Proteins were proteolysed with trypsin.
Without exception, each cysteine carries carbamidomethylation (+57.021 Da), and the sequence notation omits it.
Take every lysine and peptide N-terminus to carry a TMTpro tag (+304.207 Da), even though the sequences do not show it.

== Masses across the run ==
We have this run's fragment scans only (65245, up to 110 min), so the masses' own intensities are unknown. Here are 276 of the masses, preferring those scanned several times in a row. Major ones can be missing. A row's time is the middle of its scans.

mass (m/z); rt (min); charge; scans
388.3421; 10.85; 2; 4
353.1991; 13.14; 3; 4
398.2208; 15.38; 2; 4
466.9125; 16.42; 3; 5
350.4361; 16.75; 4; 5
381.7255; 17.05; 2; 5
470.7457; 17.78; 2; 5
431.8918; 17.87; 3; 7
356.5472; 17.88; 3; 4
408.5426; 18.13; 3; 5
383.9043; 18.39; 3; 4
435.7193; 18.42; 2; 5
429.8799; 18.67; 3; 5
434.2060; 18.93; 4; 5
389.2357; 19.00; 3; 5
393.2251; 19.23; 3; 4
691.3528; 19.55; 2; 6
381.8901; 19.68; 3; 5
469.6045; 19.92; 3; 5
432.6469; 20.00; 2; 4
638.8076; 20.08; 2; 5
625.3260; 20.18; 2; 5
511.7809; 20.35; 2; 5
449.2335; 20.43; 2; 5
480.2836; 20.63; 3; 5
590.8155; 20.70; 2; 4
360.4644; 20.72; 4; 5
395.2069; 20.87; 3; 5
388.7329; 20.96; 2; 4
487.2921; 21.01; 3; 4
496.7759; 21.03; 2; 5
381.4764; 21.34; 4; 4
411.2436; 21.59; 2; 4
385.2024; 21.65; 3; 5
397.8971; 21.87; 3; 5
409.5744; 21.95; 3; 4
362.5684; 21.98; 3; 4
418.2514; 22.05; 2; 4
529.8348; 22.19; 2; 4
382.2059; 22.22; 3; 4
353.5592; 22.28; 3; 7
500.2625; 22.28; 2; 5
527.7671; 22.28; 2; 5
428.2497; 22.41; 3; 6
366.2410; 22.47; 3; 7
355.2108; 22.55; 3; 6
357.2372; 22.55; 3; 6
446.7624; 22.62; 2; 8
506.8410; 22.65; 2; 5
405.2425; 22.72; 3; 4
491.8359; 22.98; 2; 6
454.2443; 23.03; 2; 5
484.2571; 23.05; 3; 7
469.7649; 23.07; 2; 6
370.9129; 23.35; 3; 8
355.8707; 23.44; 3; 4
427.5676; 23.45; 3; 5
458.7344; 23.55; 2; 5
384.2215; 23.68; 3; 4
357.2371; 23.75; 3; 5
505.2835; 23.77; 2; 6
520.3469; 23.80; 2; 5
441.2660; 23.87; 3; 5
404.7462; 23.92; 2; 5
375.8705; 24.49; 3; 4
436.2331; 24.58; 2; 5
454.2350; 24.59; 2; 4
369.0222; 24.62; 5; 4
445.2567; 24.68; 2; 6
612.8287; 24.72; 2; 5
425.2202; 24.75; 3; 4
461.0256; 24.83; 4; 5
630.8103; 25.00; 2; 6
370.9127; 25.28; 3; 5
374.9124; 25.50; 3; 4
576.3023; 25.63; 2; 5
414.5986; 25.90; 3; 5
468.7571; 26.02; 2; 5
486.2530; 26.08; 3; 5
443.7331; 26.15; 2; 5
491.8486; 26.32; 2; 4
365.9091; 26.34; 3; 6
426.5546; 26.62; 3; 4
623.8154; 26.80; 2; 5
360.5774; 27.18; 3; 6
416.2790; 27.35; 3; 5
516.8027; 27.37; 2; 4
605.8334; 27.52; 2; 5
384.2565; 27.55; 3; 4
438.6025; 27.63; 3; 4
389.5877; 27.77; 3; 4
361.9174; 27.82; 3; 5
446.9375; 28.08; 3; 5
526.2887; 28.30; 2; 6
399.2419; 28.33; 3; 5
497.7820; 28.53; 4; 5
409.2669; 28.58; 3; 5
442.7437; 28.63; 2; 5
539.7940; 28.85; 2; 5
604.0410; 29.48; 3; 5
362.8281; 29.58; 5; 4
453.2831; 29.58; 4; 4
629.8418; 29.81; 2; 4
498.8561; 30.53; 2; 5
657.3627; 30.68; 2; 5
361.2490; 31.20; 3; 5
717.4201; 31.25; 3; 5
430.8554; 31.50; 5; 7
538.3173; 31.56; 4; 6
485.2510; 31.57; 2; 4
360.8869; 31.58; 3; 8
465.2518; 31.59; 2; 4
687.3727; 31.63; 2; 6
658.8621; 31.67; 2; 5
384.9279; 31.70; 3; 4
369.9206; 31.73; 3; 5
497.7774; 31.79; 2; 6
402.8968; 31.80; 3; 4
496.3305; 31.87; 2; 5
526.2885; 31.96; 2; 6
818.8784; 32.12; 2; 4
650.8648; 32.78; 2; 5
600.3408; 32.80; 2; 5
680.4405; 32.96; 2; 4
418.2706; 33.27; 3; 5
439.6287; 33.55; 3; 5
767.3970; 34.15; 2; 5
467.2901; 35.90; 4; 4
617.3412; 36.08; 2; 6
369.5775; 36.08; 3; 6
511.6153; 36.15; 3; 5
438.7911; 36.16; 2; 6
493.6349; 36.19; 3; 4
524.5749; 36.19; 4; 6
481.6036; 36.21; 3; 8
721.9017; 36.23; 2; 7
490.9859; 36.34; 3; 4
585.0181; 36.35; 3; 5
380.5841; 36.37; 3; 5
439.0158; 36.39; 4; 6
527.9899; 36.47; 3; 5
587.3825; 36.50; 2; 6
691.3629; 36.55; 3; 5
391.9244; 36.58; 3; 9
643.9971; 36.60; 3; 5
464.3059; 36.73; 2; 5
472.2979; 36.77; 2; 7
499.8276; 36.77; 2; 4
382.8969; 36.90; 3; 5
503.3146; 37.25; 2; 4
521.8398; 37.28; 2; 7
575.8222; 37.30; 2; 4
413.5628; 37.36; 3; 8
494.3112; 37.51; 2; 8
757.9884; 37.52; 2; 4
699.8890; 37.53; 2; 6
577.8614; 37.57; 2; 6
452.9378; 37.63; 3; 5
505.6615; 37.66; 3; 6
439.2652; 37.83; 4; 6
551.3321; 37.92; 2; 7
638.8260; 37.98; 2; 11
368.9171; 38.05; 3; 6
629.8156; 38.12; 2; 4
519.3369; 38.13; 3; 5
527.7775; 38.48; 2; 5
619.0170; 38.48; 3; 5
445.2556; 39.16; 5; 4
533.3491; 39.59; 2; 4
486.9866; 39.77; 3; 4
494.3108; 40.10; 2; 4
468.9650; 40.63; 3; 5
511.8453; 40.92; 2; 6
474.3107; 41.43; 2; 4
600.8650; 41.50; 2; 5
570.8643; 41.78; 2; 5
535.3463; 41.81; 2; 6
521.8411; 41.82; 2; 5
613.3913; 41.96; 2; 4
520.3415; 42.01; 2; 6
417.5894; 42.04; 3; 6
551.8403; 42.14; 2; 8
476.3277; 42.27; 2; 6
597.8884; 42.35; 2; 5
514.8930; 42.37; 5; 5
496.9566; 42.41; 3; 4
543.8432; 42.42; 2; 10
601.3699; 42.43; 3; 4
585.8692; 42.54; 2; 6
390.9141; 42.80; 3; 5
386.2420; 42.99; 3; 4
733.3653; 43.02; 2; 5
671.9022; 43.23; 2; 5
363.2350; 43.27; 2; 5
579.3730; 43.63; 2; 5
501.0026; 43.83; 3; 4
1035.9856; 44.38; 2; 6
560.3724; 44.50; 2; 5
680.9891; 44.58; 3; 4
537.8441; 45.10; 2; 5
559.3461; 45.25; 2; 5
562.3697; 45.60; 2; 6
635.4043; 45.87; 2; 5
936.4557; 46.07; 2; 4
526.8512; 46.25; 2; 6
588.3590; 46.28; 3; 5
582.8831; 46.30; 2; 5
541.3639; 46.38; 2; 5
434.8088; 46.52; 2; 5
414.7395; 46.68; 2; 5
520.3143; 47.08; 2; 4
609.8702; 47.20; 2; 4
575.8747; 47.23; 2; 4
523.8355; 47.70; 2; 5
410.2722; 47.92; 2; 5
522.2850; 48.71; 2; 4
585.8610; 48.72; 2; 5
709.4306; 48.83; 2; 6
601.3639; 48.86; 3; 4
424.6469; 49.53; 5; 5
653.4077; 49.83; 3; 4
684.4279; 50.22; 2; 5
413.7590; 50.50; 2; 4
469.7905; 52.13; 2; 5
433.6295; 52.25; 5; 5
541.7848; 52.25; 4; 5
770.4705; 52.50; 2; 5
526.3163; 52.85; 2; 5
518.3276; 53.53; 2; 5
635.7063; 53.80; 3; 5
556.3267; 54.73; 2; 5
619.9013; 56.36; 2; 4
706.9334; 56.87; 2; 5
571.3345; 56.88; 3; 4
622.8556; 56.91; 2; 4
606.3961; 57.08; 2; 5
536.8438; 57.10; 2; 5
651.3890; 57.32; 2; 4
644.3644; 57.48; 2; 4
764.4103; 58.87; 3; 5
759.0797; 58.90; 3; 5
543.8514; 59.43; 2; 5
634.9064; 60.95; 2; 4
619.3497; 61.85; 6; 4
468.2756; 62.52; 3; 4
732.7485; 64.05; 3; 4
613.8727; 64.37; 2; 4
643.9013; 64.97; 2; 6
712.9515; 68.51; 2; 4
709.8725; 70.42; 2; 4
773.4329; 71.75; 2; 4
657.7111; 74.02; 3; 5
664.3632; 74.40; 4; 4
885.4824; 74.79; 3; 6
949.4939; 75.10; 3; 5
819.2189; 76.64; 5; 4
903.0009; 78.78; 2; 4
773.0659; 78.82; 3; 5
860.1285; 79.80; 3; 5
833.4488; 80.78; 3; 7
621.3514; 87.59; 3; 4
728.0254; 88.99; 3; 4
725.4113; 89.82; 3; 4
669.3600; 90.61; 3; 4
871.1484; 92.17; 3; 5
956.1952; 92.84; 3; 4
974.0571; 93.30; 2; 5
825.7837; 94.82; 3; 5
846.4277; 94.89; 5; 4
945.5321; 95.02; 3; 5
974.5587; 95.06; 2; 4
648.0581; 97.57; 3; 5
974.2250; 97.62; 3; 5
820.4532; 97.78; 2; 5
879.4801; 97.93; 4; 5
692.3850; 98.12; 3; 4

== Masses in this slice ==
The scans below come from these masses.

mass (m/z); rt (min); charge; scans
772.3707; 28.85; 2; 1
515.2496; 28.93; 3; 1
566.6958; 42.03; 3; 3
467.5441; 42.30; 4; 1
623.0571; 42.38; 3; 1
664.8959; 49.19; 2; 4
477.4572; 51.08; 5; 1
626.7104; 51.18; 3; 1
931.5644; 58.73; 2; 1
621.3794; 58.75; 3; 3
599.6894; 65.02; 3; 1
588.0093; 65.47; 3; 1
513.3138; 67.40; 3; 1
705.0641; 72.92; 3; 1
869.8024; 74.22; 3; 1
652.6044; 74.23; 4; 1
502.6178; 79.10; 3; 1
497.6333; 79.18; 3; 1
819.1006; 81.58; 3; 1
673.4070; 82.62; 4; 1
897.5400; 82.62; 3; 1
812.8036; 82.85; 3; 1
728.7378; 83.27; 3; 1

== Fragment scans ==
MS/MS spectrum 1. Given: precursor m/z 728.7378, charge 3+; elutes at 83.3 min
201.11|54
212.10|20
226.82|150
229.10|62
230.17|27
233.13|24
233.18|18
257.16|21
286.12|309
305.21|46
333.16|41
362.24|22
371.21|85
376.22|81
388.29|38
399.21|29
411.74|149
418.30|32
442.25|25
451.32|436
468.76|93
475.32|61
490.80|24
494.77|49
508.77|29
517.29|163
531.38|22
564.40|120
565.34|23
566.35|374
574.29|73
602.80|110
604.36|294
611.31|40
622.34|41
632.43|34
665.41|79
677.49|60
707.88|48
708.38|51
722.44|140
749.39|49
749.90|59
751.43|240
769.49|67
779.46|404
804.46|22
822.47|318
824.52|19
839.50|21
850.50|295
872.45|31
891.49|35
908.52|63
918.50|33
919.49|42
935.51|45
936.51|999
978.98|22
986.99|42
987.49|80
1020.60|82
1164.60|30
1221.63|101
Proposed sequence: GLEFANPMGIAGGVDK, probability 99%
Explained peaks: 451.32 = y1, 566.35 = y2, 665.41 = y3, 722.44 = y4, 779.46 = y5, 850.50 = y6, 1020.60 = y8, 362.24 = b1, 475.32 = b2, 604.36 = b3, 751.43 = b4, 822.47 = b5, 936.51 = b6, 1164.60 = b8, 1221.63 = b9, 708.38 = y12-H2O^2, 804.46 = b5-H2O, 918.50 = b6-H2O, 919.49 = b6-NH3, 908.52 = a6, 201.11 = internal-PM-CO, 212.10 = internal-NP, 229.10 = internal-PM, 286.12 = internal-PMG, 333.16 = internal-FAN, 399.21 = internal-PMGI, 305.21 = whole tag

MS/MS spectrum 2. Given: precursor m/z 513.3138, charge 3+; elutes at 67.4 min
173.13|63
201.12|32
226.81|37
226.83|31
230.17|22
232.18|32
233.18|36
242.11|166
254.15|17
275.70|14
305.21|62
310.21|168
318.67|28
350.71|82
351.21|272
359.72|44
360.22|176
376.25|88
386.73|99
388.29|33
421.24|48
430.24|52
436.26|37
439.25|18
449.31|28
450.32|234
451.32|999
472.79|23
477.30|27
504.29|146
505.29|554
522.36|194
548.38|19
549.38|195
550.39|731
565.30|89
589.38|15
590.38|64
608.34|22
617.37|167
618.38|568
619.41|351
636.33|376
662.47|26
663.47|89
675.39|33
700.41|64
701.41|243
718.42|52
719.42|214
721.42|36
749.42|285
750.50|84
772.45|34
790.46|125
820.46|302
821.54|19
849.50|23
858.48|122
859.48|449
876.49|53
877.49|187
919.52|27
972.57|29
Proposed sequence: MEALAVPAK, probability 99%
Explained peaks: 451.32 = y1, 522.36 = y2, 619.41 = y3, 310.21 = y3^2, 436.26 = b1, 565.30 = b2, 636.33 = b3, 749.42 = b4, 820.46 = b5, 919.52 = b6, 608.34 = a3, 721.42 = a4, 305.21 = whole tag
Probable second peptide in the scan: AEITASLVK, charge 3, m/z 513.99; its peaks: 505.29 = b2, 550.39 = y2, 618.38 = b3, 663.47 = y3, 719.42 = b4, 750.50 = y4, 790.46 = b5, 821.54 = y5, 877.49 = b6

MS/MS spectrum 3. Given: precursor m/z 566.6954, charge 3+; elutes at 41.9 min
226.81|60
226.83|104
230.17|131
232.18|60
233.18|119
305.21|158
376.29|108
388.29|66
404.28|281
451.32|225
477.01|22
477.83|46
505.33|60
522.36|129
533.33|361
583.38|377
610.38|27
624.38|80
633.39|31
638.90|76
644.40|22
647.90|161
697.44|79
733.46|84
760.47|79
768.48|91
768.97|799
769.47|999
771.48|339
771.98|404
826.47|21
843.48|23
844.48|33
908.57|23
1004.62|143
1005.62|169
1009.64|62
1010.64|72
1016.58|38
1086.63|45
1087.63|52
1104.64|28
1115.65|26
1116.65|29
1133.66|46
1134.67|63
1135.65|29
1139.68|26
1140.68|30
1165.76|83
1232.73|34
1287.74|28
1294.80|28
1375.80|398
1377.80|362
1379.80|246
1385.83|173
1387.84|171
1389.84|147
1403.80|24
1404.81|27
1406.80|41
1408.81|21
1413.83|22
Proposed sequence: VEPNKAK, probability 99%
Explained peaks: 451.32 = y1, 522.36 = y2, 477.83 = y3^2, 1165.76 = y5, 583.38 = y5^2, 1294.80 = y6, 647.90 = y6^2, 404.28 = b1, 533.33 = b2, 624.38 = b6^2, 638.90 = y6-H2O^2, 376.29 = a1, 505.33 = a2, 644.40 = internal-PNK, 305.21 = whole tag

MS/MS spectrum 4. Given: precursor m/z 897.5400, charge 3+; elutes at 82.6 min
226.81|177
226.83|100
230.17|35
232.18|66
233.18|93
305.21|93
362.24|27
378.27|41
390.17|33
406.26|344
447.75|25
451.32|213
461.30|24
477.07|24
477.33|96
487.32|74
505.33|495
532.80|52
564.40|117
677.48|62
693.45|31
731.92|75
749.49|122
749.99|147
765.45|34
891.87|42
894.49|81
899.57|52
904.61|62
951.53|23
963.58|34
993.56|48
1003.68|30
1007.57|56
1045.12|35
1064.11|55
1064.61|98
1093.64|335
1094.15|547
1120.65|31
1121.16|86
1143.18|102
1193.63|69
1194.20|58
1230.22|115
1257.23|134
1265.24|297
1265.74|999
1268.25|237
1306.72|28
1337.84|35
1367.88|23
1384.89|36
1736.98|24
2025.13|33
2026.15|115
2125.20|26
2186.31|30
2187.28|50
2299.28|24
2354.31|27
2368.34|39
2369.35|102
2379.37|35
Proposed sequence: TVPYEVAEIRPQVGGIIIK, probability 99%
Explained peaks: 451.32 = y1, 564.40 = y2, 677.48 = y3, 904.61 = y6, 1003.68 = y7, 1384.89 = y10, 749.49 = y11^2, 963.58 = y15^2, 1045.12 = y16^2, 1093.64 = y17^2, 1143.18 = y18^2, 406.26 = b1, 505.33 = b2, 765.45 = b4, 894.49 = b5, 993.56 = b6, 1193.63 = b8, 1306.72 = b9, 731.92 = b10^2, 1007.57 = b16^2, 1064.11 = b17^2, 1120.65 = b18^2, 1367.88 = y10-NH3, 487.32 = b2-H2O, 378.27 = a1, 477.33 = a2, 891.87 = p-NH3^3, 390.17 = internal-PYE, 305.21 = whole tag, 749.99 = y11^2 iso1, 1064.61 = b17^2 iso1, 1094.15 = y17^2 iso1

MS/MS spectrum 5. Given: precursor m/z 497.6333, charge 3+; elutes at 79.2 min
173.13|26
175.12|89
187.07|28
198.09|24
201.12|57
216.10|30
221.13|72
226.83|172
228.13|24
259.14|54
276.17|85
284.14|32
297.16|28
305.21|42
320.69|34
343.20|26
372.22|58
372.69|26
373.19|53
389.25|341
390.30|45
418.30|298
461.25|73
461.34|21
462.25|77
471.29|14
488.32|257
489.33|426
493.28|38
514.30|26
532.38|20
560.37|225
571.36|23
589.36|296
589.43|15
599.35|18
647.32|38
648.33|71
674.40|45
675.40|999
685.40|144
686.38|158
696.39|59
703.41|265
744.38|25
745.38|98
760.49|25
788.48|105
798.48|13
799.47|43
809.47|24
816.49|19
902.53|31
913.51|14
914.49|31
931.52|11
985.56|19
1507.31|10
Proposed sequence: LAADLNTVLTR, probability 99%
Explained peaks: 175.12 = y1, 276.17 = y2, 389.25 = y3, 488.32 = y4, 589.36 = y5, 703.41 = y6, 816.49 = y7, 931.52 = y8, 418.30 = b1, 489.33 = b2, 560.37 = b3, 675.40 = b4, 788.48 = b5, 902.53 = b6, 259.14 = y2-NH3, 372.22 = y3-NH3, 471.29 = y4-NH3, 571.36 = y5-H2O, 685.40 = y6-H2O, 686.38 = y6-NH3, 343.20 = y6-H2O^2, 798.48 = y7-H2O, 799.47 = y7-NH3, 913.51 = y8-H2O, 914.49 = y8-NH3, 985.56 = b7-H2O, 390.30 = a1, 461.34 = a2, 532.38 = a3, 760.49 = a5, 173.13 = internal-TV-CO, 187.07 = internal-AD, 198.09 = internal-NT-H2O, 201.12 = internal-TV, 216.10 = internal-NT, 228.13 = internal-LN, 305.21 = whole tag

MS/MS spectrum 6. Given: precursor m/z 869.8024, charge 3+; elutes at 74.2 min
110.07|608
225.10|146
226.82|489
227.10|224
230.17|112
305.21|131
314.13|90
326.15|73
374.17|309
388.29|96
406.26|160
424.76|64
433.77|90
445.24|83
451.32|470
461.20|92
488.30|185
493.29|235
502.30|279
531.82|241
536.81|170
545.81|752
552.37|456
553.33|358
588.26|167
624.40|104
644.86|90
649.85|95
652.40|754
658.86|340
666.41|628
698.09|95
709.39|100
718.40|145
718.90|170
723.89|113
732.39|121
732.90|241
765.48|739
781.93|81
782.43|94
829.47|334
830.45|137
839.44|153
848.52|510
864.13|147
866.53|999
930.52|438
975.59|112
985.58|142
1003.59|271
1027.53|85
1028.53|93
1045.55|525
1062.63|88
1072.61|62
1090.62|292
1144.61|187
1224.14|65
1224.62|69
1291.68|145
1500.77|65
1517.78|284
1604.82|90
Proposed sequence: TFVLTHSPEFVDTYNTK, probability 99%
Explained peaks: 451.32 = y1, 552.37 = y2, 666.41 = y3, 829.47 = y4, 930.52 = y5, 1045.55 = y6, 1144.61 = y7, 1291.68 = y8, 1517.78 = y10, 1604.82 = y11, 406.26 = b1, 553.33 = b2, 652.40 = b3, 765.48 = b4, 866.53 = b5, 1003.59 = b6, 502.30 = b6^2, 1090.62 = b7, 545.81 = b7^2, 658.86 = b9^2, 732.39 = b10^2, 781.93 = b11^2, 839.44 = b12^2, 1028.53 = b15^2, 1027.53 = y6-H2O, 848.52 = b5-H2O, 985.58 = b6-H2O, 493.29 = b6-H2O^2, 1072.61 = b7-H2O, 536.81 = b7-H2O^2, 649.85 = b9-H2O^2, 624.40 = a3, 975.59 = a6, 1062.63 = a7, 864.13 = p-NH3^3, 225.10 = internal-HS, 227.10 = internal-PE, 314.13 = internal-SPE, 326.15 = internal-THS, 374.17 = internal-PEF, 461.20 = internal-SPEF, 588.26 = internal-PEFVD, 110.07 = H immonium, 305.21 = whole tag, 782.43 = b11^2 iso1

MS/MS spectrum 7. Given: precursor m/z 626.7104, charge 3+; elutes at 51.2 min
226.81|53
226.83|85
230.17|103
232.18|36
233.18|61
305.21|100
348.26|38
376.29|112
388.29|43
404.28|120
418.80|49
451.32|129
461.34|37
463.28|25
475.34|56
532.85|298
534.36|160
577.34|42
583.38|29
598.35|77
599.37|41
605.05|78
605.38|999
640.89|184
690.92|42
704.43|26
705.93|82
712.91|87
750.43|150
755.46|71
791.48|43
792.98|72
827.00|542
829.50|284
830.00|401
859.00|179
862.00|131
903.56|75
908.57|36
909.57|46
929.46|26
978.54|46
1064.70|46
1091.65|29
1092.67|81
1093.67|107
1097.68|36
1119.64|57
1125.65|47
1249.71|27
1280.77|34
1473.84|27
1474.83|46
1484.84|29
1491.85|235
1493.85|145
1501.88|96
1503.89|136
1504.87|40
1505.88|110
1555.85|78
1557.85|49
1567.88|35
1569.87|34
Proposed sequence: VKLDTDM[+15.9949]K, probability 99%
Explained peaks: 451.32 = y1, 598.35 = y2, 929.46 = y5, 1474.83 = y7, 404.28 = b1, 418.80 = b2^2, 475.34 = b3^2, 1064.70 = b4, 532.85 = b4^2, 583.38 = b5^2, 1280.77 = b6, 640.89 = b6^2, 534.36 = y2-CH4SO, 750.43 = y4-CH4SO, 978.54 = y6-CH4SO, 376.29 = a1, 605.38 = p-CH4SO^3, 305.21 = whole tag

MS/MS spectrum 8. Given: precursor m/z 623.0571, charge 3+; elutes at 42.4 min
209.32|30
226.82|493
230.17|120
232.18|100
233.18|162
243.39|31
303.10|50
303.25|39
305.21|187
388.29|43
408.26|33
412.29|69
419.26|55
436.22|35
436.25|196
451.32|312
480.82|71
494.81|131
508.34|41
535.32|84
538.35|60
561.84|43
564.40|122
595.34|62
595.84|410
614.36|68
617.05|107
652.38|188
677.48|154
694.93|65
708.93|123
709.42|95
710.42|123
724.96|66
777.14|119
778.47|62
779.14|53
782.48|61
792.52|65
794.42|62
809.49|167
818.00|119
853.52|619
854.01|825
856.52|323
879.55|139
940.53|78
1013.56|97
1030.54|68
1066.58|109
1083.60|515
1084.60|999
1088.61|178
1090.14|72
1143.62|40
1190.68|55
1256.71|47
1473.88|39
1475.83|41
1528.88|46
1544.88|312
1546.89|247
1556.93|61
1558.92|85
Proposed sequence: NKHSDIIK, probability 99%
Explained peaks: 451.32 = y1, 564.40 = y2, 677.48 = y3, 792.52 = y4, 879.55 = y5, 724.96 = y7^2, 419.26 = b1, 494.81 = b3^2, 1190.68 = b5, 595.84 = b5^2, 652.38 = b6^2, 708.93 = b7^2, 617.05 = p-H2O^3, 305.21 = whole tag

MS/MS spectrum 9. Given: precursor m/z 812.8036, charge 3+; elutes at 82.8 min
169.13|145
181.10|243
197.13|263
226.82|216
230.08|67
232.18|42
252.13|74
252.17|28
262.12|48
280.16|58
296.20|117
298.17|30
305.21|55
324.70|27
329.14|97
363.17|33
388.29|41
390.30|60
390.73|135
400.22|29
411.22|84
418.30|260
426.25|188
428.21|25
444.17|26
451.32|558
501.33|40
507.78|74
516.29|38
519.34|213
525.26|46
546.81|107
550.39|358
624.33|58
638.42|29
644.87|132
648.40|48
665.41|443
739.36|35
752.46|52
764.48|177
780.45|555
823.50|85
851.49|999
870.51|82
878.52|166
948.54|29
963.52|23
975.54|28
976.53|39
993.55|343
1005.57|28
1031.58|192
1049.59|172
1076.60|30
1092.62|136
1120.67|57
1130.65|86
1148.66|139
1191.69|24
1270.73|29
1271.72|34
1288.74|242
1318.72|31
Proposed sequence: ITFNAPTVPVVN[+0.9840]NVDVK, probability 95%
Explained peaks: 451.32 = y1, 550.39 = y2, 665.41 = y3, 764.48 = y4, 878.52 = y5, 993.55 = y6, 1092.62 = y7, 546.81 = y7^2, 1191.69 = y8, 1288.74 = y9, 644.87 = y9^2, 418.30 = b1, 519.34 = b2, 780.45 = b4, 851.49 = b5, 948.54 = b6, 1049.59 = b7, 1148.66 = b8, 975.54 = y6-H2O, 976.53 = y6-NH3, 1270.73 = y9-H2O, 501.33 = b2-H2O, 648.40 = b3-H2O, 1031.58 = b7-H2O, 1130.65 = b8-H2O, 390.30 = a1, 638.42 = a3, 752.46 = a4, 823.50 = a5, 1120.67 = a8, 169.13 = internal-VP-CO, 197.13 = internal-VP, 230.08 = internal-N[+0.9840]N, 262.12 = internal-FN, 280.16 = internal-PTV-H2O, 296.20 = internal-VPV, 298.17 = internal-PTV, 329.14 = internal-VN[+0.9840]N, 363.17 = internal-TFN, 411.22 = internal-PVVN[+0.9840], 428.21 = internal-VVN[+0.9840]N, 444.17 = internal-N[+0.9840]NVD, 525.26 = internal-PVVN[+0.9840]N, 624.33 = internal-PVVN[+0.9840]NV, 305.21 = whole tag, 1271.72 = y9-H2O iso1

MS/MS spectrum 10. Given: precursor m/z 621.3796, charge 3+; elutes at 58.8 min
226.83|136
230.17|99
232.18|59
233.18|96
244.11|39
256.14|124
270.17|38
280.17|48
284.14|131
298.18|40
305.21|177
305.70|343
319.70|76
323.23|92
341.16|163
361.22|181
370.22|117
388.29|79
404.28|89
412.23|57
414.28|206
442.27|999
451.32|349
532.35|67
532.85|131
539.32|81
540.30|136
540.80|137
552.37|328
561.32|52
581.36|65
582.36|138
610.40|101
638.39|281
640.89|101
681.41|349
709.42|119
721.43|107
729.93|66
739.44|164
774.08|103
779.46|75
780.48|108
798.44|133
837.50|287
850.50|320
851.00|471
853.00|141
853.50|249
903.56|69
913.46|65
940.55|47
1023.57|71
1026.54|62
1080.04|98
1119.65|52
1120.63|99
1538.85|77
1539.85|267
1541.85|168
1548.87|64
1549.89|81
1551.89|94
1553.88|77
Against scan 7, the neutral mass is about 15.99 Da lighter. Shared peaks include that scan's b1, b4^2, b6^2 and y1. Moved by the same mass: that scan's y2 to 582.36, y5 to 913.46.
Proposed sequence: VKLDTDMK, probability 90%
Explained peaks: 451.32 = y1, 582.36 = y2, 798.44 = y4, 913.46 = y5, 1026.54 = y6, 729.93 = y7^2, 404.28 = b1, 532.85 = b4^2, 640.89 = b6^2, 305.21 = whole tag

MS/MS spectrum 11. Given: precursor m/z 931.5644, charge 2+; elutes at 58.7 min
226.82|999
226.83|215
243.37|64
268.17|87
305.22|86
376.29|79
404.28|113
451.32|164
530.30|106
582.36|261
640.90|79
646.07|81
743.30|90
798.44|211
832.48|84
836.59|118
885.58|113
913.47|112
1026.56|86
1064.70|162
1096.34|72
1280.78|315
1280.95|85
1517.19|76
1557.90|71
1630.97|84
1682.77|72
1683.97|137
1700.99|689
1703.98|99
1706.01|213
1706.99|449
The same neutral mass as scan 10, at another charge and at about the same time. The peaks in common include scan 10's b1, b6^2, y1, y2, y4, y5 and y6.
Proposed sequence: VKLDTDMK, probability 99%
Explained peaks: 451.32 = y1, 582.36 = y2, 798.44 = y4, 913.47 = y5, 1026.56 = y6, 404.28 = b1, 836.59 = b2, 1064.70 = b4, 1280.78 = b6, 640.90 = b6^2, 376.29 = a1, 305.22 = whole tag

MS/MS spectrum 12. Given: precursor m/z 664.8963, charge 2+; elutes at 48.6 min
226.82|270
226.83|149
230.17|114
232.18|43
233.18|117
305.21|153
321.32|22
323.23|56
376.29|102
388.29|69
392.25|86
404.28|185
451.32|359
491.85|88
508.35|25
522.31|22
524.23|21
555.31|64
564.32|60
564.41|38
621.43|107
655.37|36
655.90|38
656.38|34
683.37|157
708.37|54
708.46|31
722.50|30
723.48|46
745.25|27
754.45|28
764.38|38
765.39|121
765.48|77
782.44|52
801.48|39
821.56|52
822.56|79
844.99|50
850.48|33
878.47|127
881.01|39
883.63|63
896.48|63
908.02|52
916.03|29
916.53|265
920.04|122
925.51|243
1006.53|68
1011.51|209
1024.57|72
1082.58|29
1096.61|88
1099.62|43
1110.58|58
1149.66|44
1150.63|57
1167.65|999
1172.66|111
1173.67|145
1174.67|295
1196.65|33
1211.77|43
Proposed sequence: VCGSGLK, probability 99%
Explained peaks: 451.32 = y1, 564.41 = y2, 621.43 = y3, 708.46 = y4, 765.48 = y5, 925.51 = y6, 404.28 = b1, 564.32 = b2, 708.37 = b4, 765.39 = b5, 878.47 = b6, 376.29 = a1, 850.48 = a6, 656.38 = p-NH3^2, 305.21 = whole tag
Probable second peptide in the scan: SYQVNDVKK, charge 3, m/z 665.07; its peaks: 555.31 = b2, 683.37 = b3, 782.44 = b4, 883.63 = y2, 896.48 = b5, 1011.51 = b6, 1110.58 = b7, 1211.77 = y5

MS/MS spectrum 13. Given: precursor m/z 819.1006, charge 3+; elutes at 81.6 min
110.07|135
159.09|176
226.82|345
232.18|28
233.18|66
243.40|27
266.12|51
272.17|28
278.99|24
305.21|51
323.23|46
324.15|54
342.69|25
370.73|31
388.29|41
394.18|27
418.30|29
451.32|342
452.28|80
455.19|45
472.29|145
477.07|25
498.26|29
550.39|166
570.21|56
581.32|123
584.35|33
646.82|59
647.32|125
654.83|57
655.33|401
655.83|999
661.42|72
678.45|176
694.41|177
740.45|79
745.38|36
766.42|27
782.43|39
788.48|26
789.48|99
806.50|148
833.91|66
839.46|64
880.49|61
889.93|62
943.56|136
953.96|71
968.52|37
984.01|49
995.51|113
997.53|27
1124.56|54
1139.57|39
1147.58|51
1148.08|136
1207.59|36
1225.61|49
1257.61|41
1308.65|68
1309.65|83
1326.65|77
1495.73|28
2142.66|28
Proposed sequence: FELWDETTWHQQVK, probability 99%
Explained peaks: 451.32 = y1, 550.39 = y2, 678.45 = y3, 806.50 = y4, 943.56 = y5, 472.29 = y5^2, 452.28 = b1, 581.32 = b2, 694.41 = b3, 880.49 = b4, 995.51 = b5, 1124.56 = b6, 1225.61 = b7, 1326.65 = b8, 661.42 = y3-NH3, 789.48 = y4-NH3, 1207.59 = b7-H2O, 1308.65 = b8-H2O, 394.18 = internal-HQQ, 110.07 = H immonium, 159.09 = W immonium, 305.21 = whole tag, 1309.65 = b8-H2O iso1

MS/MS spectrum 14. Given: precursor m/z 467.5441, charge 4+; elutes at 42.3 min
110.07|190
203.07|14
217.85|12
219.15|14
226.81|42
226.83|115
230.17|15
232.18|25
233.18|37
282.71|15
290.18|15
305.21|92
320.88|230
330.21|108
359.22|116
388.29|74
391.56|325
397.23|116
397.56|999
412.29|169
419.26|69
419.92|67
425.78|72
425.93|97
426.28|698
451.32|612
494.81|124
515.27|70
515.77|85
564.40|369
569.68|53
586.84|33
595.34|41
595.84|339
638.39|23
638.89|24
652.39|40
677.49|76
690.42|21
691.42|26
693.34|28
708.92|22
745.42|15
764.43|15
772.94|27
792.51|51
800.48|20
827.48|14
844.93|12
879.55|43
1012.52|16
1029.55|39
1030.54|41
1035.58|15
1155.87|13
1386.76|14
The same neutral mass as scan 8, in a different charge state and at about the same time. Shared peaks include that scan's b5^2, b6^2, b7^2, y1, y2, y3, y4 and y5.
Proposed sequence: NKHSDIIK, probability 99%
Explained peaks: 451.32 = y1, 564.40 = y2, 282.71 = y2^2, 677.49 = y3, 792.51 = y4, 879.55 = y5, 419.26 = b1, 426.28 = b2^2, 494.81 = b3^2, 330.21 = b3^3, 359.22 = b4^3, 595.84 = b5^2, 397.56 = b5^3, 652.39 = b6^2, 708.92 = b7^2, 586.84 = b5-H2O^2, 203.07 = internal-SD, 110.07 = H immonium, 305.21 = whole tag

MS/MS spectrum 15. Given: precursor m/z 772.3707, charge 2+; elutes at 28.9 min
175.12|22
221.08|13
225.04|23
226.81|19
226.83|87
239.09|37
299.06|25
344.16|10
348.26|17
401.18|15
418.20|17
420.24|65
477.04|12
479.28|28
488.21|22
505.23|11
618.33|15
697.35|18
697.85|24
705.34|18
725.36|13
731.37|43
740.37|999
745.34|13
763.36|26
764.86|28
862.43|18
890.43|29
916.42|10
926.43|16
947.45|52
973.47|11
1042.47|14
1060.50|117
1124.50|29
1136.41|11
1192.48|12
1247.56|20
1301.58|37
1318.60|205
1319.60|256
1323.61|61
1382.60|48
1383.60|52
Proposed sequence: DSM[+15.9949]GQSLSGGER, probability 90%
Explained peaks: 175.12 = y1, 418.20 = y4, 505.23 = y5, 618.33 = y6, 890.43 = y9, 1124.50 = y11, 420.24 = b1, 926.43 = b6, 344.16 = y3-NH3, 401.18 = y4-NH3, 488.21 = y5-NH3, 973.47 = y10-CH4SO, 1060.50 = y11-CH4SO, 862.43 = b6-CH4SO, 479.28 = a2, 740.37 = p-CH4SO^2, 763.36 = p-H2O^2

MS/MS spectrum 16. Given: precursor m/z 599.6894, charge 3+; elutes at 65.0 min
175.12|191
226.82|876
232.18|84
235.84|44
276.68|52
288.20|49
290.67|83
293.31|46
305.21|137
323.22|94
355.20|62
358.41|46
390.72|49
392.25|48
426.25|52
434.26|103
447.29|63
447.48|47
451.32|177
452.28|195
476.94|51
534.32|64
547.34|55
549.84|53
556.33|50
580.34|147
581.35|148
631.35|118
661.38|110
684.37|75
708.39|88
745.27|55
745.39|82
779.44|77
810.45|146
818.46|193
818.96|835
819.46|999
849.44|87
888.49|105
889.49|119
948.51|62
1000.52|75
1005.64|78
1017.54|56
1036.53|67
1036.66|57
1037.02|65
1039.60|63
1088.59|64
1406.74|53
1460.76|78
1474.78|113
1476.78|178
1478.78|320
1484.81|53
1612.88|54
Proposed sequence: ELNMGVLEKR, probability 90%
Explained peaks: 175.12 = y1, 1005.64 = y6, 434.26 = b1, 547.34 = b2, 661.38 = b3, 849.44 = b5, 948.51 = b6, 305.21 = whole tag
Probable second peptide in the scan: FQQAQSGLSQALGR, charge 3, m/z 599.00; its peaks: 580.34 = b2, 631.35 = y6, 708.39 = b3, 779.44 = b4, 888.49 = y9

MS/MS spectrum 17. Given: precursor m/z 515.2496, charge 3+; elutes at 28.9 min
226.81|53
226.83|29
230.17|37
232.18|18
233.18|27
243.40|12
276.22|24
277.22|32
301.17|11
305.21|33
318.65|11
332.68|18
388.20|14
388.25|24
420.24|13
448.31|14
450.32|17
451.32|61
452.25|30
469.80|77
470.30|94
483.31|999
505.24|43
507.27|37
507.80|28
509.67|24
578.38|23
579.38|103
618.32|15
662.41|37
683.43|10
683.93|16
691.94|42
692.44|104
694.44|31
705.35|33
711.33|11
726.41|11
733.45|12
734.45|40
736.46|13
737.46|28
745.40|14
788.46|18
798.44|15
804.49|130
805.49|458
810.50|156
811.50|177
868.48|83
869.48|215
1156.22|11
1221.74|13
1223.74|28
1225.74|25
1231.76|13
Same neutral mass as scan 15, in a different charge state and at about the same time. Shared peaks include scan 15's b1, y5 and y6.
Proposed sequence: DSM[+15.9949]GQSLSGGER, probability 90%
Explained peaks: 505.24 = y5, 618.32 = y6, 705.35 = y7, 420.24 = b1, 507.27 = b2, 711.33 = b4, 305.21 = whole tag

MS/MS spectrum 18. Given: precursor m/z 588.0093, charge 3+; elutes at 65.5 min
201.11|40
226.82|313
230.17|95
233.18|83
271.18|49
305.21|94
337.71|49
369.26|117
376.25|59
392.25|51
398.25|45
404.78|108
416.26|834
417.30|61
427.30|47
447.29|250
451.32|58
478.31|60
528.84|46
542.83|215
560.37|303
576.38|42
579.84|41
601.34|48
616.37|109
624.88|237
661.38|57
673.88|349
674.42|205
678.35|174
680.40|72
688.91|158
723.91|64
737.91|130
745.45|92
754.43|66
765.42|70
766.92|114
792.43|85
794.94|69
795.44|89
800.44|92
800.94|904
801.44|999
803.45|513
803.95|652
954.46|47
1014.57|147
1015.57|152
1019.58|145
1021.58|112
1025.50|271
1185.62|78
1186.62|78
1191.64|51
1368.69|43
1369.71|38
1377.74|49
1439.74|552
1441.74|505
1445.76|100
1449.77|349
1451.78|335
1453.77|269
Proposed sequence: KAFEFDQLR, probability 99%
Explained peaks: 416.26 = y3, 678.35 = y5, 954.46 = y7, 1025.50 = y8, 369.26 = b1^2, 404.78 = b2^2, 478.31 = b3^2, 542.83 = b4^2, 616.37 = b5^2, 673.88 = b6^2, 737.91 = b7^2, 271.18 = y2-NH3, 398.25 = y3-H2O, 305.21 = whole tag

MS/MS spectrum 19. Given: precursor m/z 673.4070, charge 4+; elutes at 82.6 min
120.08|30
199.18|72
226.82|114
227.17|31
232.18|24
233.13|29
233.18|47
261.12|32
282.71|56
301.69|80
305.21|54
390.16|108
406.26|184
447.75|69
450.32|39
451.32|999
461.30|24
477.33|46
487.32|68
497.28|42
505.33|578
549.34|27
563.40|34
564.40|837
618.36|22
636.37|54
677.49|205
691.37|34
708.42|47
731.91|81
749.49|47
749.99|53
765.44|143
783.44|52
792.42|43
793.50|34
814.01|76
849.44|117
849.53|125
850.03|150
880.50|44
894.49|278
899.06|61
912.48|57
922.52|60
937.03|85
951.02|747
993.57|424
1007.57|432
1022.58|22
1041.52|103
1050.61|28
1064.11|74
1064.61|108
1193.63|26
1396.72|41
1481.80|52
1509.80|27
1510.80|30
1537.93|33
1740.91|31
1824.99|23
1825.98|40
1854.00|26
Same neutral mass as scan 4, at another charge and at about the same time. Recurring here: that scan's b8, b10^2, b16^2, b17^2, y1, y2, y3 and y11^2.
Proposed sequence: TVPYEVAEIRPQVGGIIIK, probability 99%
Explained peaks: 451.32 = y1, 564.40 = y2, 282.71 = y2^2, 677.49 = y3, 749.49 = y11^2, 814.01 = y12^2, 849.53 = y13^2, 899.06 = y14^2, 406.26 = b1, 505.33 = b2, 765.44 = b4, 894.49 = b5, 1193.63 = b8, 731.91 = b10^2, 951.02 = b15^2, 1007.57 = b16^2, 1064.11 = b17^2, 487.32 = b2-H2O, 477.33 = a2, 199.18 = internal-II-CO, 227.17 = internal-II, 233.13 = internal-PY-CO, 261.12 = internal-PY, 390.16 = internal-PYE, 305.21 = whole tag, 749.99 = y11^2 iso1, 850.03 = y13^2 iso1, 1064.61 = b17^2 iso1

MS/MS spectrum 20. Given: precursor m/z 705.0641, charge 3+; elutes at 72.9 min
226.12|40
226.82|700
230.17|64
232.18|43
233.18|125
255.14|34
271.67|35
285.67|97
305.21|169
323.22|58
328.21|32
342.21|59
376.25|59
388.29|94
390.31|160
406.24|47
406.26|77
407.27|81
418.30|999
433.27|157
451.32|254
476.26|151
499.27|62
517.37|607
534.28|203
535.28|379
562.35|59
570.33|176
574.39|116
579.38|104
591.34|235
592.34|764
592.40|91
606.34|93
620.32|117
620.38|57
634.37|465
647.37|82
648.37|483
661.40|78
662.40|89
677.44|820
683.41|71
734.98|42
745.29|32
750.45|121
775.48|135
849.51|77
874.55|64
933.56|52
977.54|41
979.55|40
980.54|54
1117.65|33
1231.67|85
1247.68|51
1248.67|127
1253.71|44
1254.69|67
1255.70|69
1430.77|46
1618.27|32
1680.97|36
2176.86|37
Proposed sequence: QHLQADNQVILFLNR, probability 90%
Explained peaks: 662.40 = y5, 775.48 = y6, 874.55 = y7, 1231.67 = y10, 1430.77 = y12, 433.27 = b1, 570.33 = b2, 285.67 = b2^2, 683.41 = b3, 342.21 = b3^2, 406.24 = b4^2, 499.27 = b6^2, 620.32 = b8^2, 305.21 = whole tag

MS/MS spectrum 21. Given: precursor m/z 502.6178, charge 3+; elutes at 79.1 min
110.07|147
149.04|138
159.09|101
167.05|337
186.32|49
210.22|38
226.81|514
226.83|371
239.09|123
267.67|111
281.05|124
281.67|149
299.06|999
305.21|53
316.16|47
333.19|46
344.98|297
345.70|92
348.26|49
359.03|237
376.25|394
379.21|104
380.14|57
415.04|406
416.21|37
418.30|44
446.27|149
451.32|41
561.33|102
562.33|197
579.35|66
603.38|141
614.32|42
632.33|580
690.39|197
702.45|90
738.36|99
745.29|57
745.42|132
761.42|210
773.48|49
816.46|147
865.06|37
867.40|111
Proposed sequence: AWQALGEITGR, probability 99%
Explained peaks: 333.19 = y3, 446.27 = y4, 632.33 = y6, 745.42 = y7, 816.46 = y8, 376.25 = b1, 562.33 = b2, 690.39 = b3, 761.42 = b4, 316.16 = y3-NH3, 614.32 = y6-H2O, 348.26 = a1, 159.09 = W immonium, 305.21 = whole tag

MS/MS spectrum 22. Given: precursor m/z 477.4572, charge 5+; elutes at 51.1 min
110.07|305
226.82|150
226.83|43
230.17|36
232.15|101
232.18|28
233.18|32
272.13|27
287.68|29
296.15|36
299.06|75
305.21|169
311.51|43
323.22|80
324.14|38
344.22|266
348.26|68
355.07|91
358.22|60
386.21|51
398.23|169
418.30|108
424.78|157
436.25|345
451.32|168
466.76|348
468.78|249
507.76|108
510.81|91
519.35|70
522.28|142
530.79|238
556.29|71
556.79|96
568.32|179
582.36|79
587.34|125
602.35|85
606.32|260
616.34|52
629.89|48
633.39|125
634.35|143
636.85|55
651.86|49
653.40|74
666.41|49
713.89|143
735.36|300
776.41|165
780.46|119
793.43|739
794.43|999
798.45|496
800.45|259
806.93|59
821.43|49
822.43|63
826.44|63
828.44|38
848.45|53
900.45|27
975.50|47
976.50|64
Proposed sequence: MPTHWGPHDGDAGIRK, probability 99%
Explained peaks: 451.32 = y1, 424.78 = y5^2, 510.81 = y7^2, 568.32 = y8^2, 636.85 = y9^2, 713.89 = y11^2, 806.93 = y12^2, 436.25 = b1, 634.35 = b3, 386.21 = b4^2, 507.76 = b6^2, 556.29 = b7^2, 616.34 = b3-H2O, 110.07 = H immonium, 305.21 = whole tag, 556.79 = b7^2 iso1

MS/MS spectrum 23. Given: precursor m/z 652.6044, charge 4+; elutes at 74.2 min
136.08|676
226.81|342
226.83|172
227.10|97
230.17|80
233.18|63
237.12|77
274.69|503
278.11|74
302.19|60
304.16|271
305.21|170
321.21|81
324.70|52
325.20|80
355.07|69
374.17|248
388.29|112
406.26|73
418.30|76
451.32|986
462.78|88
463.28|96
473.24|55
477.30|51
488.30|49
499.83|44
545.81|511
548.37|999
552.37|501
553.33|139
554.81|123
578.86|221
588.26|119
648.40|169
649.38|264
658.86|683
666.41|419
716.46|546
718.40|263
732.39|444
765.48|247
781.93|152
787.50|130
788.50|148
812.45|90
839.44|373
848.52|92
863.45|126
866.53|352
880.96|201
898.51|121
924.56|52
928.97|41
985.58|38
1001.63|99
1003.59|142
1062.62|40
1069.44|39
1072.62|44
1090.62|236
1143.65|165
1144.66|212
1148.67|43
Same neutral mass as scan 6, in a different charge state and at about the same time. Shared peaks include that scan's b7^2, b9^2, b10^2, b11^2, b12^2, y1, y2 and y3.
Proposed sequence: TFVLTHSPEFVDTYNTK, probability 99%
Explained peaks: 451.32 = y1, 552.37 = y2, 666.41 = y3, 406.26 = b1, 553.33 = b2, 765.48 = b4, 866.53 = b5, 1003.59 = b6, 1090.62 = b7, 545.81 = b7^2, 658.86 = b9^2, 732.39 = b10^2, 781.93 = b11^2, 839.44 = b12^2, 648.40 = y3-H2O, 649.38 = y3-NH3, 324.70 = y3-H2O^2, 325.20 = y3-NH3^2, 812.45 = y4-NH3, 848.52 = b5-H2O, 985.58 = b6-H2O, 1072.62 = b7-H2O, 880.96 = b13-H2O^2, 1062.62 = a7, 227.10 = internal-PE, 278.11 = internal-YN, 374.17 = internal-PEF, 473.24 = internal-PEFV, 588.26 = internal-PEFVD, 136.08 = Y immonium, 305.21 = whole tag

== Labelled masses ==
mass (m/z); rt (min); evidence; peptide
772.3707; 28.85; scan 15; DSM[+15.9949]GQSLSGGER
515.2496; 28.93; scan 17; DSM[+15.9949]GQSLSGGER
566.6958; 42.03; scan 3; VEPNKAK
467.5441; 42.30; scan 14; NKHSDIIK
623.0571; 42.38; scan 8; NKHSDIIK
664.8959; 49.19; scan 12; VCGSGLK
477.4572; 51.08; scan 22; MPTHWGPHDGDAGIRK
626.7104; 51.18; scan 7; VKLDTDM[+15.9949]K
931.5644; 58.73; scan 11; VKLDTDMK
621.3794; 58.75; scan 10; VKLDTDMK
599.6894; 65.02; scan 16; ELNMGVLEKR
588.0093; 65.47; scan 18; KAFEFDQLR
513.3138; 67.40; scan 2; MEALAVPAK
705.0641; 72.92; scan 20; QHLQADNQVILFLNR
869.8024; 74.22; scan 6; TFVLTHSPEFVDTYNTK
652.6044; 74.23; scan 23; TFVLTHSPEFVDTYNTK
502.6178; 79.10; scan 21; AWQALGEITGR
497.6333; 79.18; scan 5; LAADLNTVLTR
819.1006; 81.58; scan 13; FELWDETTWHQQVK
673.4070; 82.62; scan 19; TVPYEVAEIRPQVGGIIIK
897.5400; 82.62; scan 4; TVPYEVAEIRPQVGGIIIK
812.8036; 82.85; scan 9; ITFNAPTVPVVN[+0.9840]NVDVK
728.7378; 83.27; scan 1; GLEFANPMGIAGGVDK